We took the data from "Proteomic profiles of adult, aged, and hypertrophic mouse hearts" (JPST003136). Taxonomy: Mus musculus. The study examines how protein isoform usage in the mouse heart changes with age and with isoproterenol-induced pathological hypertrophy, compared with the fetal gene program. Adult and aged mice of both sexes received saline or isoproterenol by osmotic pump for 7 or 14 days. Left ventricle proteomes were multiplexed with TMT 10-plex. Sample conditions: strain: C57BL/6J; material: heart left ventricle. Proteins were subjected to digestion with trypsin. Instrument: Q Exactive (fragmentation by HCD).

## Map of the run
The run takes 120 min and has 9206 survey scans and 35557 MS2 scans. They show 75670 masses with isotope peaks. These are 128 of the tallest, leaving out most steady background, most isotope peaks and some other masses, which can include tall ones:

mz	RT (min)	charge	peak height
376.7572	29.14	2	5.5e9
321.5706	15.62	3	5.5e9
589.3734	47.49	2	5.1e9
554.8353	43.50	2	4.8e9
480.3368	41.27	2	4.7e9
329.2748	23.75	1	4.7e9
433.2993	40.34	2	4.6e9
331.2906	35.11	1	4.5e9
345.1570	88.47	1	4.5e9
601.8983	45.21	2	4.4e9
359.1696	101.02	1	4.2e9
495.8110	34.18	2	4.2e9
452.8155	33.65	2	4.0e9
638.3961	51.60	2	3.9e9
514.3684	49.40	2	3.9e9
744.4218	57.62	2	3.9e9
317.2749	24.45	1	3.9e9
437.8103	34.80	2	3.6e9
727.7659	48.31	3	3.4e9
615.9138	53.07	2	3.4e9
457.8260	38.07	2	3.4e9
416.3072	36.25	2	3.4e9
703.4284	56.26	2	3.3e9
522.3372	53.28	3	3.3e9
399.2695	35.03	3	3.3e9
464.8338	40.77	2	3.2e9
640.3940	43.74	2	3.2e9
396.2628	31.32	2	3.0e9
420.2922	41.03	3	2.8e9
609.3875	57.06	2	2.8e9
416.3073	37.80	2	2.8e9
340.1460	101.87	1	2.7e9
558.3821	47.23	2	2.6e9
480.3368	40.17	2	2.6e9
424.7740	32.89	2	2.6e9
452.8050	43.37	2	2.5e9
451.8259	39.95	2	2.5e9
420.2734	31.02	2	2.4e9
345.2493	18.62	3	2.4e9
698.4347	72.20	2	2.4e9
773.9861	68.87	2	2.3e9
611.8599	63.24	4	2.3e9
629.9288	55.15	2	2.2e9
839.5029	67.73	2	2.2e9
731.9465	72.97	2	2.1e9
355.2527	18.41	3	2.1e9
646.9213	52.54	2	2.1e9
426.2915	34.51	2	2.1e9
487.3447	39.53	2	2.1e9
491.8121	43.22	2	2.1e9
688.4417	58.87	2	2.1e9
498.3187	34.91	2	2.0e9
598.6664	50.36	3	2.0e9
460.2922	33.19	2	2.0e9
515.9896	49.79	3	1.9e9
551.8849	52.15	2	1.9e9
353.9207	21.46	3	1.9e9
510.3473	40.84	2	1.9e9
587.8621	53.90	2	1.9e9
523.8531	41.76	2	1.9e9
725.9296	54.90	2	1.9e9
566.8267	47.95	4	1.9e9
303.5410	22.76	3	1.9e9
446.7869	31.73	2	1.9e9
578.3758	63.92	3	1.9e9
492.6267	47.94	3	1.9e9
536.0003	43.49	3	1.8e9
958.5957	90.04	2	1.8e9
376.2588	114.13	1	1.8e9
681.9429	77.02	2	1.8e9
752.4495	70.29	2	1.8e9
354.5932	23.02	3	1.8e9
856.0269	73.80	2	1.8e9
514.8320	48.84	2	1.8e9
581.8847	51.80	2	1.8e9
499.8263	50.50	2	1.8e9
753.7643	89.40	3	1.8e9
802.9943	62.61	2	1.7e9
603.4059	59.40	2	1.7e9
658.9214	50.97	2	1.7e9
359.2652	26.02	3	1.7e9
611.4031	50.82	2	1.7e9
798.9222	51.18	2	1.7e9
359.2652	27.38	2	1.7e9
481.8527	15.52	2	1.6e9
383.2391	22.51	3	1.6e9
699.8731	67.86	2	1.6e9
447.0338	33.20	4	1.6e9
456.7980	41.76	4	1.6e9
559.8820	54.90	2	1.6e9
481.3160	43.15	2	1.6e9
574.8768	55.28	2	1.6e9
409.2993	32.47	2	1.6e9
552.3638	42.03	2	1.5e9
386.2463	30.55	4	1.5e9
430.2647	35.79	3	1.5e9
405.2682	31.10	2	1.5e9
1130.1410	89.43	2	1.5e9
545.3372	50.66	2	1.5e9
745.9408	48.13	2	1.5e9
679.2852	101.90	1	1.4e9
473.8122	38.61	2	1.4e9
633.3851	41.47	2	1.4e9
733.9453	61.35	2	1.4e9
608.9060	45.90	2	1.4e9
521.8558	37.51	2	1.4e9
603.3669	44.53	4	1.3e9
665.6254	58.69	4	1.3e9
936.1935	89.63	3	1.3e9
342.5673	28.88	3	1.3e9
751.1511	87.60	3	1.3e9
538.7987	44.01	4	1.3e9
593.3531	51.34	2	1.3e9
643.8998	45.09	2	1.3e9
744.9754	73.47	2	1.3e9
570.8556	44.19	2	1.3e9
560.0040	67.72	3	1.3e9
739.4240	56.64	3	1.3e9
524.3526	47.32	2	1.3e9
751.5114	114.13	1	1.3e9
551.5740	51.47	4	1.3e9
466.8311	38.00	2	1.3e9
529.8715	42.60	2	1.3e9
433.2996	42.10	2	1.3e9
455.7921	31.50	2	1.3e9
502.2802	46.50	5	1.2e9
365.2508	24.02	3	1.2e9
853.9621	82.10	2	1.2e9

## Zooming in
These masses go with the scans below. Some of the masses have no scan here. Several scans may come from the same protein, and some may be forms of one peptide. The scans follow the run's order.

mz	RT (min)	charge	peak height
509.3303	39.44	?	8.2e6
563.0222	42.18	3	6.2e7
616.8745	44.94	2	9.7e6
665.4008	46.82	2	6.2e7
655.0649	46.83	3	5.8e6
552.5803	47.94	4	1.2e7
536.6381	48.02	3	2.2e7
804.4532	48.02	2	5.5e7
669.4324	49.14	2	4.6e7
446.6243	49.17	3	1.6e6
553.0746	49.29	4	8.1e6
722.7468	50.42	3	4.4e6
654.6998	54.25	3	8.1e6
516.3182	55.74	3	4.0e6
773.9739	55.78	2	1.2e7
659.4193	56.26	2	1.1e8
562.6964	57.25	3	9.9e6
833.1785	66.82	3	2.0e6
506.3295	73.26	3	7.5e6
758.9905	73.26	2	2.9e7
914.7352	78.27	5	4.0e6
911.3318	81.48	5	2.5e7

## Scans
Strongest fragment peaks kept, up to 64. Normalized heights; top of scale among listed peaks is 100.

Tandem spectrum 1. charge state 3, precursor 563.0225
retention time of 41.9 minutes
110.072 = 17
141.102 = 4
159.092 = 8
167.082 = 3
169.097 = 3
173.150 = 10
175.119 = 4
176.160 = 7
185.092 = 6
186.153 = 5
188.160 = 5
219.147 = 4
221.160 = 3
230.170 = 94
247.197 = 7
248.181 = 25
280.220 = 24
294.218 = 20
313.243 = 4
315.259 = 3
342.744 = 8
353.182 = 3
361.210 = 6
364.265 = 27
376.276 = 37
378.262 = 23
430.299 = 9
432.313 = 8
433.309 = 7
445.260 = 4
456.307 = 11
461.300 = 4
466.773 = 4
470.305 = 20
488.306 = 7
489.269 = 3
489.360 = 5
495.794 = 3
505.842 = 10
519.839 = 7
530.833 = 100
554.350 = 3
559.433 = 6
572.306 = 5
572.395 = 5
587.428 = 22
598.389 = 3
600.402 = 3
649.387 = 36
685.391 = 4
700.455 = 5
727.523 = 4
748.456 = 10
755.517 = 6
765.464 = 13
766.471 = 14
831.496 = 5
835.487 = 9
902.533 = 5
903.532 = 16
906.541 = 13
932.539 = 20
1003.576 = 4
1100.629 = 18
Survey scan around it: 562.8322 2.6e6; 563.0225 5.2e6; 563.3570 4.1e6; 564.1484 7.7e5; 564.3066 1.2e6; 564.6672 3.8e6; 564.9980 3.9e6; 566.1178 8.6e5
Plausible peptides: {"[+229.1629]-K[+229.1629]PAPSVSWK[+229.1629]": "very high, 99%"}
Fragment assignments: 376.276 -> y1; 649.387 -> y3; 748.456 -> y4; 835.487 -> y5; 932.539 -> y6; 466.773 -> y6^2+; 1003.576 -> y7; 1100.629 -> y8; 587.428 -> b1; 294.218 -> b1^2+; 342.744 -> b2^2+; 755.517 -> b3; 378.262 -> b3^2+; 470.305 -> b5^2+; 519.839 -> b6^2+; 461.300 -> b5-18^2+; 554.350 -> b7-18^2+; 559.433 -> a1; 727.523 -> a3; 353.182 -> int(PAPS); 159.092 -> immonium W; 230.170 -> intact tag

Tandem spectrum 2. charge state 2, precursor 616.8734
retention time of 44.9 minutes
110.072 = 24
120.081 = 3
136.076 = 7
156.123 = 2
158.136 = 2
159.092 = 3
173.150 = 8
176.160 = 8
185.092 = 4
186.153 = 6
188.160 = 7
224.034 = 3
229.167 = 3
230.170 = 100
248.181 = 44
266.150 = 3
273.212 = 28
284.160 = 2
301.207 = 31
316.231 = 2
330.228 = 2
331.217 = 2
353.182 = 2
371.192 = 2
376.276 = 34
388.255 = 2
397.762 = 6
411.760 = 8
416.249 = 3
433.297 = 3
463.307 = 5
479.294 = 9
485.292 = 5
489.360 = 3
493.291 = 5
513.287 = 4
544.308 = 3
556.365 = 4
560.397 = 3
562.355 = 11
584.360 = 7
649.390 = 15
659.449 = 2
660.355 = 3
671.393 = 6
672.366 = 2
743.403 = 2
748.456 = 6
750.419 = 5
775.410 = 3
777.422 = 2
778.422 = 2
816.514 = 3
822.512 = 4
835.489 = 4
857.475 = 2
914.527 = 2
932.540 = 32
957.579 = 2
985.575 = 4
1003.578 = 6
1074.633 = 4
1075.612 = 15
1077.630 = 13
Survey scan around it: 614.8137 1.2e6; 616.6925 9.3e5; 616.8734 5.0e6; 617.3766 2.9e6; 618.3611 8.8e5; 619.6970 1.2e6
Compared with scan 1, the neutral mass is about 454.31 Da lighter. Shared peaks include scan 1's y1, y3, y4, y5 and y6. Moved by the same mass: scan 1's b3 to 301.207 (b1 here).
Plausible peptides: {"[+229.1629]-APSVSWK[+229.1629]": "very high, 99%"}
Fragment assignments: 376.276 -> y1; 562.355 -> y2; 649.390 -> y3; 748.456 -> y4; 835.489 -> y5; 932.540 -> y6; 301.207 -> b1; 485.292 -> b3; 584.360 -> b4; 671.393 -> b5; 857.475 -> b6; 914.527 -> y6-18; 273.212 -> a1; 556.365 -> a4; 266.150 -> int(PSV-18); 284.160 -> int(PSV); 371.192 -> int(PSVS); 159.092 -> immonium W; 230.170 -> intact tag

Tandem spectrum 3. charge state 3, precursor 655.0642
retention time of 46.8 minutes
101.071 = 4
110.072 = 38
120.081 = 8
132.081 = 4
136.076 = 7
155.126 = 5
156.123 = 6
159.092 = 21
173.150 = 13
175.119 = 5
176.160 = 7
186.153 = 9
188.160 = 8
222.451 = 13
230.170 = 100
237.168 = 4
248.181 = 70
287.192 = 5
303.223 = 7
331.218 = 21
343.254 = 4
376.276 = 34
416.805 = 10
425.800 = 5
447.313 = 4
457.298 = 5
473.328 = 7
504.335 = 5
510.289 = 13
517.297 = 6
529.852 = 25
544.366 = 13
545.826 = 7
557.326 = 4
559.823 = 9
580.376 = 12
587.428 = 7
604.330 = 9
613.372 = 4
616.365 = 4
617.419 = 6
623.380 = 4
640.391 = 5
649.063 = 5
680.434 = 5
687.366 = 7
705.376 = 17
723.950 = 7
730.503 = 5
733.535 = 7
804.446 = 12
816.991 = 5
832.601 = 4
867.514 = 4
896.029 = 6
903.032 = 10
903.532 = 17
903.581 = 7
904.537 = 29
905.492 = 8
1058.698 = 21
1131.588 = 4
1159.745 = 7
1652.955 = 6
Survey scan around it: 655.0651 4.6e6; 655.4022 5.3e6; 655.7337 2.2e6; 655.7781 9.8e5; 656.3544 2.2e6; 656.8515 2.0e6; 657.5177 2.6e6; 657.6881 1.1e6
Plausible peptides: {"[+229.1629]-TWSTVTPEVK[+229.1629]K[+229.1629]": "very high, 99%"}
Fragment assignments: 376.276 -> y1; 733.535 -> y2; 832.601 -> y3; 416.805 -> y3^2+; 1058.698 -> y5; 529.852 -> y5^2+; 1159.745 -> y6; 580.376 -> y6^2+; 680.434 -> y8^2+; 723.950 -> y9^2+; 816.991 -> y10^2+; 331.218 -> b1; 517.297 -> b2; 604.330 -> b3; 705.376 -> b4; 804.446 -> b5; 905.492 -> b6; 1131.588 -> b8; 687.366 -> b4-18; 303.223 -> a1; 649.063 -> precursor-18^3+; 159.092 -> immonium W; 230.170 -> intact tag

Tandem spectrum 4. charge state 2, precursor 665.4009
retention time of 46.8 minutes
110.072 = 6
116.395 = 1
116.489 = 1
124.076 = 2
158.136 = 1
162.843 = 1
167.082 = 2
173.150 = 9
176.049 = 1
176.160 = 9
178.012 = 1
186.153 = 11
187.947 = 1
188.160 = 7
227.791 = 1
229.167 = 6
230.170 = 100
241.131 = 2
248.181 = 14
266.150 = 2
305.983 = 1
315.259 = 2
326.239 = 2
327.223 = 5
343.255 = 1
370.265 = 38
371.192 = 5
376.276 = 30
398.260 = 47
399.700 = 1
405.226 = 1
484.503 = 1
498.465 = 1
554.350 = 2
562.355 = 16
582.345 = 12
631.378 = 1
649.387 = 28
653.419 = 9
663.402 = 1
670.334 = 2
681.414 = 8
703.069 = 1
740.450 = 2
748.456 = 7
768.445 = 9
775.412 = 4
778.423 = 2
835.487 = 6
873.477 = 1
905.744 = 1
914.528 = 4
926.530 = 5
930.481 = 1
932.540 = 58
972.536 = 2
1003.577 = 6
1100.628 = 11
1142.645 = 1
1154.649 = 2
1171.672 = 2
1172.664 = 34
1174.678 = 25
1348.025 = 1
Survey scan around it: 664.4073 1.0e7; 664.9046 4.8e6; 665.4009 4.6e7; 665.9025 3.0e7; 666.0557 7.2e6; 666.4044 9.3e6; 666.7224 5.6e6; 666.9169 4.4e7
Against scan 2, the neutral mass is about 97.06 Da heavier. The peaks in common include scan 2's y1, y2, y3, y4, y5 and y6. Moved by the same mass: that scan's b1 to 398.260 (b2 here), b3 to 582.345 (b4 here), b4 to 681.414 (b5 here), b5 to 768.445 (b6 here).
Plausible peptides: {"[+229.1629]-PAPSVSWK[+229.1629]": "very high, 99%"}
Fragment assignments: 376.276 -> y1; 562.355 -> y2; 649.387 -> y3; 748.456 -> y4; 835.487 -> y5; 932.540 -> y6; 1003.577 -> y7; 327.223 -> b1; 398.260 -> b2; 582.345 -> b4; 681.414 -> b5; 768.445 -> b6; 631.378 -> y3-18; 914.528 -> y6-18; 663.402 -> b5-18; 370.265 -> a2; 554.350 -> a4; 653.419 -> a5; 740.450 -> a6; 371.192 -> int(PSVS); 230.170 -> intact tag

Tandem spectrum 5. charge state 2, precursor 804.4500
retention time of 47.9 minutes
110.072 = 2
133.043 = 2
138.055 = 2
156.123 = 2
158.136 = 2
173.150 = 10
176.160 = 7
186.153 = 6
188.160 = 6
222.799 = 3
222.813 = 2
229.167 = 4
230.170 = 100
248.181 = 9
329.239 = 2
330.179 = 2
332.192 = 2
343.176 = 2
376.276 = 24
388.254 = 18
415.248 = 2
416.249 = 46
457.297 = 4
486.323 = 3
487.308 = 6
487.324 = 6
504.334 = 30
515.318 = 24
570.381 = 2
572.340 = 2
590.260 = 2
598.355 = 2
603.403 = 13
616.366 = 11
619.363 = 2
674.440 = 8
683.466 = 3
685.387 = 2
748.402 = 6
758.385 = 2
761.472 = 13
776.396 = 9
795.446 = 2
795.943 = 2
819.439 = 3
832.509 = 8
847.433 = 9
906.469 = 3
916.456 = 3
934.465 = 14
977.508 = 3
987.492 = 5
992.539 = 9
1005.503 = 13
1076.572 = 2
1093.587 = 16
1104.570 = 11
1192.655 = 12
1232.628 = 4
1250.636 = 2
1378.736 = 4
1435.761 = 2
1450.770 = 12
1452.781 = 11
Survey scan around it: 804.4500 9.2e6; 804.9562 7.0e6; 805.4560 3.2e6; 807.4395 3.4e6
Plausible peptides: {"[+229.1629]-WVTC[+57.0215]ASAVQK[+229.1629]": "very high, 99%"}
Fragment assignments: 376.276 -> y1; 504.334 -> y2; 603.403 -> y3; 674.440 -> y4; 761.472 -> y5; 832.509 -> y6; 992.539 -> y7; 1093.587 -> y8; 1192.655 -> y9; 416.249 -> b1; 515.318 -> b2; 616.366 -> b3; 776.396 -> b4; 847.433 -> b5; 934.465 -> b6; 1005.503 -> b7; 1104.570 -> b8; 1232.628 -> b9; 486.323 -> y2-18; 487.308 -> y2-17; 598.355 -> b3-18; 758.385 -> b4-18; 916.456 -> b6-18; 987.492 -> b7-18; 388.254 -> a1; 487.324 -> a2; 748.402 -> a4; 819.439 -> a5; 906.469 -> a6; 977.508 -> a7; 1076.572 -> a8; 795.446 -> precursor-18^2+; 795.943 -> precursor-17^2+; 133.043 -> immonium C(cam); 230.170 -> intact tag

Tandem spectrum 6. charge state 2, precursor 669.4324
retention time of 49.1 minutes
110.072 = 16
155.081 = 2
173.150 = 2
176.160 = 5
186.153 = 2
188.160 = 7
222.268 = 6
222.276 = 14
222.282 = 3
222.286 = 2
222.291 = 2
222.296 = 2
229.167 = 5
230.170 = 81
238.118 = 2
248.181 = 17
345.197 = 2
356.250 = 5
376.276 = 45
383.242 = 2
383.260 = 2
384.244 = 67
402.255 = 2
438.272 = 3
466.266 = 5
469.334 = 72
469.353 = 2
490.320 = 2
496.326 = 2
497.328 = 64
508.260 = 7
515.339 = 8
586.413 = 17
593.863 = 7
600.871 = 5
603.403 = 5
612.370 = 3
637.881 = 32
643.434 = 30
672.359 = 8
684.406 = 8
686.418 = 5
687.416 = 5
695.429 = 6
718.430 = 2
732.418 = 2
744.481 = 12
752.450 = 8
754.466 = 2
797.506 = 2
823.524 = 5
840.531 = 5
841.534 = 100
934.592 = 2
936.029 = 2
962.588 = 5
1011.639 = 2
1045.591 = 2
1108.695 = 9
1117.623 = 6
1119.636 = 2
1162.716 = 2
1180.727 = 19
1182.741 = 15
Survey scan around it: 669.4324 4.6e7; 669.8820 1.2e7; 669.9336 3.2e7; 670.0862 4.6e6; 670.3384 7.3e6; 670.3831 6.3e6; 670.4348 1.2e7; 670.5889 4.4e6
Plausible peptides: {"[+229.1629]-PGIPTGPIK[+229.1629]": "very high, 99%"}
Fragment assignments: 376.276 -> y1; 586.413 -> y3; 643.434 -> y4; 744.481 -> y5; 841.534 -> y6; 1011.639 -> y8; 384.244 -> b2; 497.328 -> b3; 695.429 -> b5; 752.450 -> b6; 962.588 -> b8; 823.524 -> y6-18; 356.250 -> a2; 469.334 -> a3; 934.592 -> a8; 155.081 -> int(GP); 466.266 -> int(PTGPI); 230.170 -> intact tag

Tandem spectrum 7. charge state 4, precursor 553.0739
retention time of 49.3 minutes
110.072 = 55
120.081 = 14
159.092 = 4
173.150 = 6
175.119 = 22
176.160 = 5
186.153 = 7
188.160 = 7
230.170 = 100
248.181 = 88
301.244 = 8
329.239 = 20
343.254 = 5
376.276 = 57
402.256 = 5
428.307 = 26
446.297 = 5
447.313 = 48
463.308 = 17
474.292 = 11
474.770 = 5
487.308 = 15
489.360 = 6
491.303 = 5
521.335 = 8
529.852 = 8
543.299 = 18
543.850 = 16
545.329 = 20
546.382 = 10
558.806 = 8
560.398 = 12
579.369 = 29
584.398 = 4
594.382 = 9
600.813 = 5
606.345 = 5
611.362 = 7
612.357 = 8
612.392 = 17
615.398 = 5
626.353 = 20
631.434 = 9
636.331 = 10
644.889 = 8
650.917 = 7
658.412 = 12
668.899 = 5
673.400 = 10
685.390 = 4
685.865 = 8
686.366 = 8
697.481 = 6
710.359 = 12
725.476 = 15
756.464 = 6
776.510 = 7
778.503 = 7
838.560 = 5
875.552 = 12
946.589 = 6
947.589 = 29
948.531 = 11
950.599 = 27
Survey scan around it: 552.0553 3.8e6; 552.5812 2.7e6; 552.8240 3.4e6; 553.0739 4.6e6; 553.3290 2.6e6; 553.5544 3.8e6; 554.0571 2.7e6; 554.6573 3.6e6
Plausible peptides: {"[+229.1629]-RNLC[+57.0215]TLELFSVNRK[+229.1629] isolated at M+1": "very low, 35%"}
Fragment assignments: 376.276 -> y1; 611.362 -> y8^2+; 558.806 -> b7^2+; 606.345 -> b8-18^2+; 120.081 -> immonium F; 230.170 -> intact tag

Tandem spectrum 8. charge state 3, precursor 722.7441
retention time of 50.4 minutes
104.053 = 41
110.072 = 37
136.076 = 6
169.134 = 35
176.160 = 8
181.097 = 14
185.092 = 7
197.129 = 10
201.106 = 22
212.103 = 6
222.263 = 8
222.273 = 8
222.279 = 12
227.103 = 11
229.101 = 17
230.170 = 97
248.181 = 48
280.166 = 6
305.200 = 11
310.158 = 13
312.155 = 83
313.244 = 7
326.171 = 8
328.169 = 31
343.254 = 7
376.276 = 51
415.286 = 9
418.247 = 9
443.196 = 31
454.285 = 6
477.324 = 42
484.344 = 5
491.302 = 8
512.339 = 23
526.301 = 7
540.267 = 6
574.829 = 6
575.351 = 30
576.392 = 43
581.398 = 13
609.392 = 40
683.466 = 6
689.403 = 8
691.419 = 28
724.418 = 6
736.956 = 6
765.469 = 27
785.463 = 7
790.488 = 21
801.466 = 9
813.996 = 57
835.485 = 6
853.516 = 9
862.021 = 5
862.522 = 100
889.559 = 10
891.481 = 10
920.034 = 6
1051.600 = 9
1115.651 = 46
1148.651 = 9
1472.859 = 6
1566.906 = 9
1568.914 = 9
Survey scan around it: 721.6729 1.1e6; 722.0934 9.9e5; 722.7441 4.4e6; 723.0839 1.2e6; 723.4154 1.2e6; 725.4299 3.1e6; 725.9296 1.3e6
Plausible peptides: {"MPVDPPGK[+229.1629]PEVVDVTK[+229.1629]": "very high, 99%"}
Fragment assignments: 376.276 -> y1; 477.324 -> y2; 576.392 -> y3; 691.419 -> y4; 790.488 -> y5; 889.559 -> y6; 1115.651 -> y8; 736.956 -> y9^2+; 765.469 -> y10^2+; 813.996 -> y11^2+; 862.522 -> y12^2+; 920.034 -> y13^2+; 229.101 -> b2; 328.169 -> b3; 443.196 -> b4; 853.516 -> y12-18^2+; 310.158 -> b3-18; 201.106 -> a2; 169.134 -> int(PV-28); 197.129 -> int(PV); 227.103 -> int(PE); 312.155 -> int(PVD); 326.171 -> int(PEV); 415.286 -> int(GK[+229.1629]); 512.339 -> int(PGK[+229.1629]); 540.267 -> int(PEVVD); 609.392 -> int(PPGK[+229.1629]); 835.485 -> int(PPGK[+229.1629]PE); 104.053 -> immonium M; 230.170 -> intact tag

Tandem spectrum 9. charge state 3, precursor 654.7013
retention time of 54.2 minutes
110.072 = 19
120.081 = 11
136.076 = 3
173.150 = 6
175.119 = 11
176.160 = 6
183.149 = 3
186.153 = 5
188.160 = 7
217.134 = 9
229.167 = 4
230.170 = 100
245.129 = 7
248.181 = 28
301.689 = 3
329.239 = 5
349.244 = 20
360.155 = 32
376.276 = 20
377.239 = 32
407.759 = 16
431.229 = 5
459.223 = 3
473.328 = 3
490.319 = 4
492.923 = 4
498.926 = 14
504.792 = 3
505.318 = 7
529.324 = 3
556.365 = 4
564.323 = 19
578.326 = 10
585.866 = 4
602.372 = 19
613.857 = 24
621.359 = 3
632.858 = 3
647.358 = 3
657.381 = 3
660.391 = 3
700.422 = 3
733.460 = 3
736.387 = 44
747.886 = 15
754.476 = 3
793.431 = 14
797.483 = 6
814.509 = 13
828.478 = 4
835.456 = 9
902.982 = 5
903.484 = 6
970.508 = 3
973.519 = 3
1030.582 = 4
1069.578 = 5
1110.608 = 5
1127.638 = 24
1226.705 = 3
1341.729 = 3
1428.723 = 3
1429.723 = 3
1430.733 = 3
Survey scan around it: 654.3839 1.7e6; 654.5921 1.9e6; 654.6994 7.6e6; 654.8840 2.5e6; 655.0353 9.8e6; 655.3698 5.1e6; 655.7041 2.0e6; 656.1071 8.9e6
Plausible peptides: {"[+229.1629]-FPFDVPSEPK[+229.1629]NAR": "very high, 99%"}
Fragment assignments: 175.119 -> y1; 814.509 -> y5; 407.759 -> y5^2+; 1030.582 -> y7; 1127.638 -> y8; 564.323 -> y8^2+; 1226.705 -> y9; 613.857 -> y9^2+; 1341.729 -> y10; 793.431 -> y12^2+; 377.239 -> b1; 621.359 -> b3; 736.387 -> b4; 835.456 -> b5; 797.483 -> y5-17; 1110.608 -> y8-17; 349.244 -> a1; 360.155 -> int(PFD); 459.223 -> int(PFDV); 120.081 -> immonium F; 230.170 -> intact tag

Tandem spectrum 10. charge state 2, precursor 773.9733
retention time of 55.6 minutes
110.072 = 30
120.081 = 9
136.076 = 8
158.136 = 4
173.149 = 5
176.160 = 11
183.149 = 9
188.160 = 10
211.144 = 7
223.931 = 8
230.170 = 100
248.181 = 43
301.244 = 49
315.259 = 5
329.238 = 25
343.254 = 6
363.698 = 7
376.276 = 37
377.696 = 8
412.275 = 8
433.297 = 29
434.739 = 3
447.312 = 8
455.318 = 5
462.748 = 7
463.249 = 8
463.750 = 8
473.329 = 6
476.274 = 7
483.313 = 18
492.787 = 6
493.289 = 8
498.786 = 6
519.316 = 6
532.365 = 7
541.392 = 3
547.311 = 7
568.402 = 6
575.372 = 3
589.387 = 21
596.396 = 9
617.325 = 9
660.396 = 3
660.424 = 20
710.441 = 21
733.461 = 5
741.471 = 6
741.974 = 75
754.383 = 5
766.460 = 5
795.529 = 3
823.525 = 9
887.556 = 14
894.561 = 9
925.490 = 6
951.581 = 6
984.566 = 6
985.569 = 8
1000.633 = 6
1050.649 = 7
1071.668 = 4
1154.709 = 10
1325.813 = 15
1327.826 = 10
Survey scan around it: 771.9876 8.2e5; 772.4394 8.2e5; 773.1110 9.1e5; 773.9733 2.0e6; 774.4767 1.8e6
Plausible peptides: {"[+229.1629]-VM[+15.9949]AINLAGVGK[+229.1629]": "very high, 99%"}
Fragment assignments: 376.276 -> y1; 433.297 -> y2; 532.365 -> y3; 589.387 -> y4; 660.424 -> y5; 887.556 -> y7; 1000.633 -> y8; 1071.668 -> y9; 329.238 -> b1; 476.274 -> b2; 547.311 -> b3; 660.396 -> b4; 1154.709 -> y10-64; 412.275 -> b2-64; 483.313 -> b3-64; 596.396 -> b4-64; 710.441 -> b5-64; 823.525 -> b6-64; 894.561 -> b7-64; 951.581 -> b8-64; 1050.649 -> b9-64; 301.244 -> a1; 519.316 -> a3; 741.974 -> precursor-64^2+; 230.170 -> intact tag

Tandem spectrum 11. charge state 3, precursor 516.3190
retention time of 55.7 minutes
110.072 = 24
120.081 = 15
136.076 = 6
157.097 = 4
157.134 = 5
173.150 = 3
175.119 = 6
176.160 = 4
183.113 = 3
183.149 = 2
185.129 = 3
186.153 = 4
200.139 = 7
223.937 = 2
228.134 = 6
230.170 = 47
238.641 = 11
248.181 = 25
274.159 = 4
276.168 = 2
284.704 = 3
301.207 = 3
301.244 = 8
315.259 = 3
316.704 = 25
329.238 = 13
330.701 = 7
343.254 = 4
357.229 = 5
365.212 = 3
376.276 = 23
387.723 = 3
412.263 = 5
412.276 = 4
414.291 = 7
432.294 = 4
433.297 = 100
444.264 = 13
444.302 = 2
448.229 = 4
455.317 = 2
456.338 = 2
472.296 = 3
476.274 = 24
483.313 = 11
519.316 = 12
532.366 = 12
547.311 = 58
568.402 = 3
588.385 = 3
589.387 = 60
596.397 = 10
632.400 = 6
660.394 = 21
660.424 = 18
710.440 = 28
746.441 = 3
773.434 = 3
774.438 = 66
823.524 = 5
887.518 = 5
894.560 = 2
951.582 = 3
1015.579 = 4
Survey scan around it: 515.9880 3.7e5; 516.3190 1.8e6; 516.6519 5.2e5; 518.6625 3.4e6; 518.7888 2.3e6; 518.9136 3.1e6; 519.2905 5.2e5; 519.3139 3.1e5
Same neutral mass as scan 10, at another charge and at about the same time. The peaks in common include scan 10's b2, b3, b4, y1, y2, y3, y4 and y5.
Plausible peptides: {"[+229.1629]-VM[+15.9949]AINLAGVGK[+229.1629]": "very high, 99%"}
Fragment assignments: 376.276 -> y1; 433.297 -> y2; 532.366 -> y3; 589.387 -> y4; 660.424 -> y5; 329.238 -> b1; 476.274 -> b2; 547.311 -> b3; 660.394 -> b4; 774.438 -> b5; 887.518 -> b6; 1015.579 -> b8; 412.276 -> b2-64; 483.313 -> b3-64; 596.397 -> b4-64; 710.440 -> b5-64; 823.524 -> b6-64; 894.560 -> b7-64; 951.582 -> b8-64; 301.244 -> a1; 519.316 -> a3; 632.400 -> a4; 746.441 -> a5; 157.097 -> int(GV); 157.134 -> int(AI-28); 185.129 -> int(AI); 200.139 -> int(IN-28); 228.134 -> int(IN); 230.170 -> intact tag

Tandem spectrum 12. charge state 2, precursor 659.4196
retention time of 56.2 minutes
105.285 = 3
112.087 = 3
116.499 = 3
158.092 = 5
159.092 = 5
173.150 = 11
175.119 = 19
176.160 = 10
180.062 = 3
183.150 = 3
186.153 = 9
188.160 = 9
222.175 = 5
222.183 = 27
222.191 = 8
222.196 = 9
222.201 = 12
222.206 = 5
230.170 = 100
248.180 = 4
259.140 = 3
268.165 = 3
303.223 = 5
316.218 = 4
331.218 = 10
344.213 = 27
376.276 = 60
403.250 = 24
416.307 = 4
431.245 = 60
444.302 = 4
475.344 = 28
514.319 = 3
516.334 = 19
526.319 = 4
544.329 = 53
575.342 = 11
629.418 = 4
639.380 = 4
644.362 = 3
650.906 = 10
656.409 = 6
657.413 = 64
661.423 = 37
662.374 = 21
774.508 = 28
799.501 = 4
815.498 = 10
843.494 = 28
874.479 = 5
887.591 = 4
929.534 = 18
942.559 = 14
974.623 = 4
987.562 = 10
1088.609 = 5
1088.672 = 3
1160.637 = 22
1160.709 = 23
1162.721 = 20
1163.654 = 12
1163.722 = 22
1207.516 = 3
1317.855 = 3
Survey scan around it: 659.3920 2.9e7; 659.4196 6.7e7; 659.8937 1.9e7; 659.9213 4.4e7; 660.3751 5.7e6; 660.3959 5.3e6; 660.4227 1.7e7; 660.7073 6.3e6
Plausible peptides: {"[+229.1629]-NSLLWVK[+229.1629]": "low, 50%", "[+229.1629]-NSILWVK[+229.1629]": "low, 50%"}
Fragment assignments for the first candidate: 376.276 -> y1; 475.344 -> y2; 661.423 -> y3; 774.508 -> y4; 887.591 -> y5; 444.302 -> y5^2+; 974.623 -> y6; 344.213 -> b1; 431.245 -> b2; 544.329 -> b3; 657.413 -> b4; 843.494 -> b5; 942.559 -> b6; 526.319 -> b3-18; 316.218 -> a1; 403.250 -> a2; 516.334 -> a3; 629.418 -> a4; 815.498 -> a5; 650.906 -> precursor-17^2+; 159.092 -> immonium W; 230.170 -> intact tag
Probable co-eluting peptide: [+229.1629]-TLMSPLGITR (2+), giving 175.119 -> y1; 575.342 -> b3; 656.409 -> y6; 662.374 -> b4; 874.479 -> y8; 929.534 -> b7; 987.562 -> y9

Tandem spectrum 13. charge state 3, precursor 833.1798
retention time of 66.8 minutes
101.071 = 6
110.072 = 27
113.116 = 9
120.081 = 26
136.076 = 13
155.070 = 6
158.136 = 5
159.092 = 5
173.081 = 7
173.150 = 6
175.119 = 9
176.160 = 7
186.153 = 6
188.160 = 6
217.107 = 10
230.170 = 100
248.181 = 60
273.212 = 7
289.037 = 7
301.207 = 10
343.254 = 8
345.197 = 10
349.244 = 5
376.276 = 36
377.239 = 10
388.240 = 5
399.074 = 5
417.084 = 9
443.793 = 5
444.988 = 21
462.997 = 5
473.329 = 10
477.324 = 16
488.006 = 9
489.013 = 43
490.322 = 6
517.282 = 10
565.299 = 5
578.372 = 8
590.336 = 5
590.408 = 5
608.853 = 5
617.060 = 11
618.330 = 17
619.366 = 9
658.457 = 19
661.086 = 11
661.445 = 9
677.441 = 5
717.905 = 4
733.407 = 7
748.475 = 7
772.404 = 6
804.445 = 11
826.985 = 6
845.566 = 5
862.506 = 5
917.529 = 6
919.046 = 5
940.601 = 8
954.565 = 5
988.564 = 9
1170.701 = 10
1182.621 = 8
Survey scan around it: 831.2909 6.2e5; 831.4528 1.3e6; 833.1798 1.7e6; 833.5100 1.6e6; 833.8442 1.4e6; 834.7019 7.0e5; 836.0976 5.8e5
Plausible peptides: {"[+229.1629]-ASETPGPVVDLK[+229.1629]ALAITK[+229.1629]": "very high, 99%"}
Fragment assignments: 376.276 -> y1; 477.324 -> y2; 590.408 -> y3; 661.445 -> y4; 845.566 -> y6; 658.457 -> y8^2+; 940.601 -> y14^2+; 661.086 -> y15^3+; 301.207 -> b1; 388.240 -> b2; 517.282 -> b3; 618.330 -> b4; 772.404 -> b6; 1182.621 -> b10; 826.985 -> b12^2+; 862.506 -> b13^2+; 919.046 -> b14^2+; 954.565 -> b15^2+; 273.212 -> a1; 590.336 -> a4; 565.299 -> int(PGPVVD); 230.170 -> intact tag

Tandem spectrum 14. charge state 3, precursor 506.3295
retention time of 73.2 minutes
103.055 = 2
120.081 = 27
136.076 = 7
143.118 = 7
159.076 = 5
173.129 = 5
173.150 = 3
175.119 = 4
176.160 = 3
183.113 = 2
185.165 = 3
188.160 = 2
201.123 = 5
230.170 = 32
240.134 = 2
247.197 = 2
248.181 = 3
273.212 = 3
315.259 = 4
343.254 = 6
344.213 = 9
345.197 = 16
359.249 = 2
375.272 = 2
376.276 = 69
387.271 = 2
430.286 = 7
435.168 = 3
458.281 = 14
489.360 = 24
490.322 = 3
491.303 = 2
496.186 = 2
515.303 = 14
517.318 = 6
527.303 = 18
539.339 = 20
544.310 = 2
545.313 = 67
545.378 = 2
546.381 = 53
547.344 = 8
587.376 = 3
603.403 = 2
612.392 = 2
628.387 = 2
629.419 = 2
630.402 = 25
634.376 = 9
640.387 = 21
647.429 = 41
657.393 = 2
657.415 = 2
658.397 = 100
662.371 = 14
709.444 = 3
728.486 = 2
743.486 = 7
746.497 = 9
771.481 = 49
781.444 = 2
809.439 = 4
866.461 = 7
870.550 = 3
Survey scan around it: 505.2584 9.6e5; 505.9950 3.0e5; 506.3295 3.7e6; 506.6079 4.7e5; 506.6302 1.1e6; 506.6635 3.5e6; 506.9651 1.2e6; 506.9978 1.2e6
Plausible peptides: {"[+229.1629]-DLSLIVTGLK[+229.1629]": "very high, 99%"}
Fragment assignments: 376.276 -> y1; 489.360 -> y2; 546.381 -> y3; 647.429 -> y4; 746.497 -> y5; 345.197 -> b1; 458.281 -> b2; 545.313 -> b3; 658.397 -> b4; 771.481 -> b5; 870.550 -> b6; 359.249 -> y1-17; 629.419 -> y4-18; 630.402 -> y4-17; 728.486 -> y5-18; 527.303 -> b3-18; 640.387 -> b4-18; 517.318 -> a3; 743.486 -> a5; 159.076 -> int(TG); 173.129 -> int(LS-28); 183.113 -> int(LS-18); 201.123 -> int(LS); 230.170 -> intact tag

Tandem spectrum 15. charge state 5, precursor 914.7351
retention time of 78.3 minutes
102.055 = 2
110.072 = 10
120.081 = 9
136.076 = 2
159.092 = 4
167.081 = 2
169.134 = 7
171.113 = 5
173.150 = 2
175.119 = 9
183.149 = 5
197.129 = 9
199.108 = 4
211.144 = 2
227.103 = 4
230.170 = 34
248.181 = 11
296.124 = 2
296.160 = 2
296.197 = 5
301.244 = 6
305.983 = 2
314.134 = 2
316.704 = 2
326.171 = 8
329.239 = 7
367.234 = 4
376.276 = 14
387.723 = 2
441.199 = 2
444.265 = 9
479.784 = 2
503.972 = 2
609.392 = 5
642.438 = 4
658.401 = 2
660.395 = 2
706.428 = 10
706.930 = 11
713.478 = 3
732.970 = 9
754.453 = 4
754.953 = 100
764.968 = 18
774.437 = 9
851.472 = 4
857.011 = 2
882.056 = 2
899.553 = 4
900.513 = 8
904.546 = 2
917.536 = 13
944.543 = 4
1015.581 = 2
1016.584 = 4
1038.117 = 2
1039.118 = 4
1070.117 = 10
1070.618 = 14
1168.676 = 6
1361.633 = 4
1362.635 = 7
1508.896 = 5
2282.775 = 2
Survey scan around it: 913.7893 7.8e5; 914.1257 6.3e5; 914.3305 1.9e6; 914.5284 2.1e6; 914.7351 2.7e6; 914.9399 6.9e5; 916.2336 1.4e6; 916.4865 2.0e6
Plausible peptides: {"[+229.1629]-VM[+15.9949]AINLAGVGK[+229.1629]PSLPSEPVVALDPIDPPGK[+229.1629]PEVISVTR isolated at M+3": "high, 90%"}
Fragment assignments: 175.119 -> y1; 900.513 -> y8; 706.428 -> y11^2+; 1508.896 -> y12; 754.953 -> y12^2+; 917.536 -> y15^2+; 329.239 -> b1; 660.395 -> b4; 774.437 -> b5; 1015.581 -> b8; 764.968 -> b11^2+; 857.011 -> b13^2+; 1070.117 -> b17^2+; 904.546 -> b14-18^2+; 301.244 -> a1; 169.134 -> int(PV-28); 171.113 -> int(VA); 183.149 -> int(LP-28); 197.129 -> int(PV); 199.108 -> int(EP-28); 211.144 -> int(LP); 227.103 -> int(EP); 296.124 -> int(PSE-18); 296.197 -> int(PVV); 314.134 -> int(PSE); 326.171 -> int(EPV); 367.234 -> int(PVVA); 441.199 -> int(DPID); 609.392 -> int(PPGK[+229.1629]); 102.055 -> immonium E; 230.170 -> intact tag; 706.930 -> y11^2+ isotope; 1016.584 -> b8 isotope; 1070.618 -> b17^2+ isotope

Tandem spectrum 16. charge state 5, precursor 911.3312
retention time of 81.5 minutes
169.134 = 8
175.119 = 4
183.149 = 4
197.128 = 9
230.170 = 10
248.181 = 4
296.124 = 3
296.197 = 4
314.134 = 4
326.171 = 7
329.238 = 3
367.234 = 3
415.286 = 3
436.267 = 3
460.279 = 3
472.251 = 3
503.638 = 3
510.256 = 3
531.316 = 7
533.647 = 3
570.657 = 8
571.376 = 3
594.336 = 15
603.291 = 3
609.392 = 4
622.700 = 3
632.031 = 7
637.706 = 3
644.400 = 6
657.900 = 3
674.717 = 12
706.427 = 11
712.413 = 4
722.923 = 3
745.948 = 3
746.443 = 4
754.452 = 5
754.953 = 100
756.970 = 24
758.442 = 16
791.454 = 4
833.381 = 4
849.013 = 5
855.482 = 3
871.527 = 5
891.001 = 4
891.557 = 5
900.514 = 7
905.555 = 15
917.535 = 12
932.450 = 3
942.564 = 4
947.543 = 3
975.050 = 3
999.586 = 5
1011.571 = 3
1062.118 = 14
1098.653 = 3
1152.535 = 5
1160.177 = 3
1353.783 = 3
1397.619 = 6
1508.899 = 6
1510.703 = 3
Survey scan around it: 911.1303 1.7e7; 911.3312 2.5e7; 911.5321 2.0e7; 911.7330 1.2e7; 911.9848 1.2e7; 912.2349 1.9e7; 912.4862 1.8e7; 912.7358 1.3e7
Plausible peptides: {"[+229.1629]-VMAINLAGVGK[+229.1629]PSLPSEPVVALDPIDPPGK[+229.1629]PEVISVTR isolated at M+2": "very high, 99%"}
Fragment assignments: 175.119 -> y1; 900.514 -> y8; 657.900 -> y10^2+; 706.427 -> y11^2+; 1508.899 -> y12; 754.953 -> y12^2+; 503.638 -> y12^3+; 917.535 -> y15^2+; 975.050 -> y16^2+; 329.238 -> b1; 460.279 -> b2; 531.316 -> b3; 644.400 -> b4; 758.442 -> b5; 871.527 -> b6; 942.564 -> b7; 999.586 -> b8; 1098.653 -> b9; 756.970 -> b11^2+; 849.013 -> b13^2+; 905.555 -> b14^2+; 1062.118 -> b17^2+; 1160.177 -> b19^2+; 745.948 -> y12-18^2+; 746.443 -> y12-17^2+; 169.134 -> int(PV-28); 197.128 -> int(PV); 296.124 -> int(PSE-18); 296.197 -> int(PVV); 314.134 -> int(PSE); 326.171 -> int(EPV); 367.234 -> int(PVVA); 415.286 -> int(GK[+229.1629]); 510.256 -> int(PSEPV); 571.376 -> int(GVGK[+229.1629]); 609.392 -> int(PPGK[+229.1629]); 230.170 -> intact tag

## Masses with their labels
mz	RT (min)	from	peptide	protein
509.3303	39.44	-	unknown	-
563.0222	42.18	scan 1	[+229.1629]-K[+229.1629]PAPSVSWK[+229.1629]	Ttn
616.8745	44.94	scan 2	[+229.1629]-APSVSWK[+229.1629]	Ttn
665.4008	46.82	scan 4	[+229.1629]-PAPSVSWK[+229.1629]	Ttn
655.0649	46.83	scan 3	[+229.1629]-TWSTVTPEVK[+229.1629]K[+229.1629]	Ttn
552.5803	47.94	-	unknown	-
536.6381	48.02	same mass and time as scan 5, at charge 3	[+229.1629]-WVTC[+57.0215]ASAVQK[+229.1629]	Ttn
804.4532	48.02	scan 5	[+229.1629]-WVTC[+57.0215]ASAVQK[+229.1629]	Ttn
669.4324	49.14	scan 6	[+229.1629]-PGIPTGPIK[+229.1629]	Ttn
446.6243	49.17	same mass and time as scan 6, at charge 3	[+229.1629]-PGIPTGPIK[+229.1629]	Ttn
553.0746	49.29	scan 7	[+229.1629]-RNLC[+57.0215]TLELFSVNRK[+229.1629] isolated at M+1 (only a guess)	Ttn, if the peptide is right
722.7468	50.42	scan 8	MPVDPPGK[+229.1629]PEVVDVTK[+229.1629]	Ttn
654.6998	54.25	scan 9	[+229.1629]-FPFDVPSEPK[+229.1629]NAR	Ttn
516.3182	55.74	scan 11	[+229.1629]-VM[+15.9949]AINLAGVGK[+229.1629]	Ttn
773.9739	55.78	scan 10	[+229.1629]-VM[+15.9949]AINLAGVGK[+229.1629]	Ttn
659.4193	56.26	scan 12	[+229.1629]-NSLLWVK[+229.1629] (I or L uncertain)	Ttn (or a close relative)
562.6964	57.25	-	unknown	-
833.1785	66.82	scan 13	[+229.1629]-ASETPGPVVDLK[+229.1629]ALAITK[+229.1629]	Ttn
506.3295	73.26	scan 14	[+229.1629]-DLSLIVTGLK[+229.1629]	Ttn
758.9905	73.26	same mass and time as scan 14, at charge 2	[+229.1629]-DLSLIVTGLK[+229.1629]	Ttn
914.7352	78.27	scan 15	[+229.1629]-VM[+15.9949]AINLAGVGK[+229.1629]PSLPSEPVVALDPIDPPGK[+229.1629]PEVISVTR isolated at M+3	Ttn
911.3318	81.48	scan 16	[+229.1629]-VMAINLAGVGK[+229.1629]PSLPSEPVVALDPIDPPGK[+229.1629]PEVISVTR isolated at M+2	Ttn

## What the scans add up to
- Scans 1, 2, 3, 4, 5, 6, 8, 9, 10, 11, 12, 13, 14, 15 and 16: 13 peptides of Titin (Ttn, A2ASS6). These scans cover residues 20533-20543, 20644-20653, 20876-20888, 20923-20929, 20977-20992, 21669-21686, 21798-21806, 21865-21873, 21912-21921 and 22039-22076 of its 35213 residues. 1 of the peptides could also come from a close relative. Scan 7 may belong here too.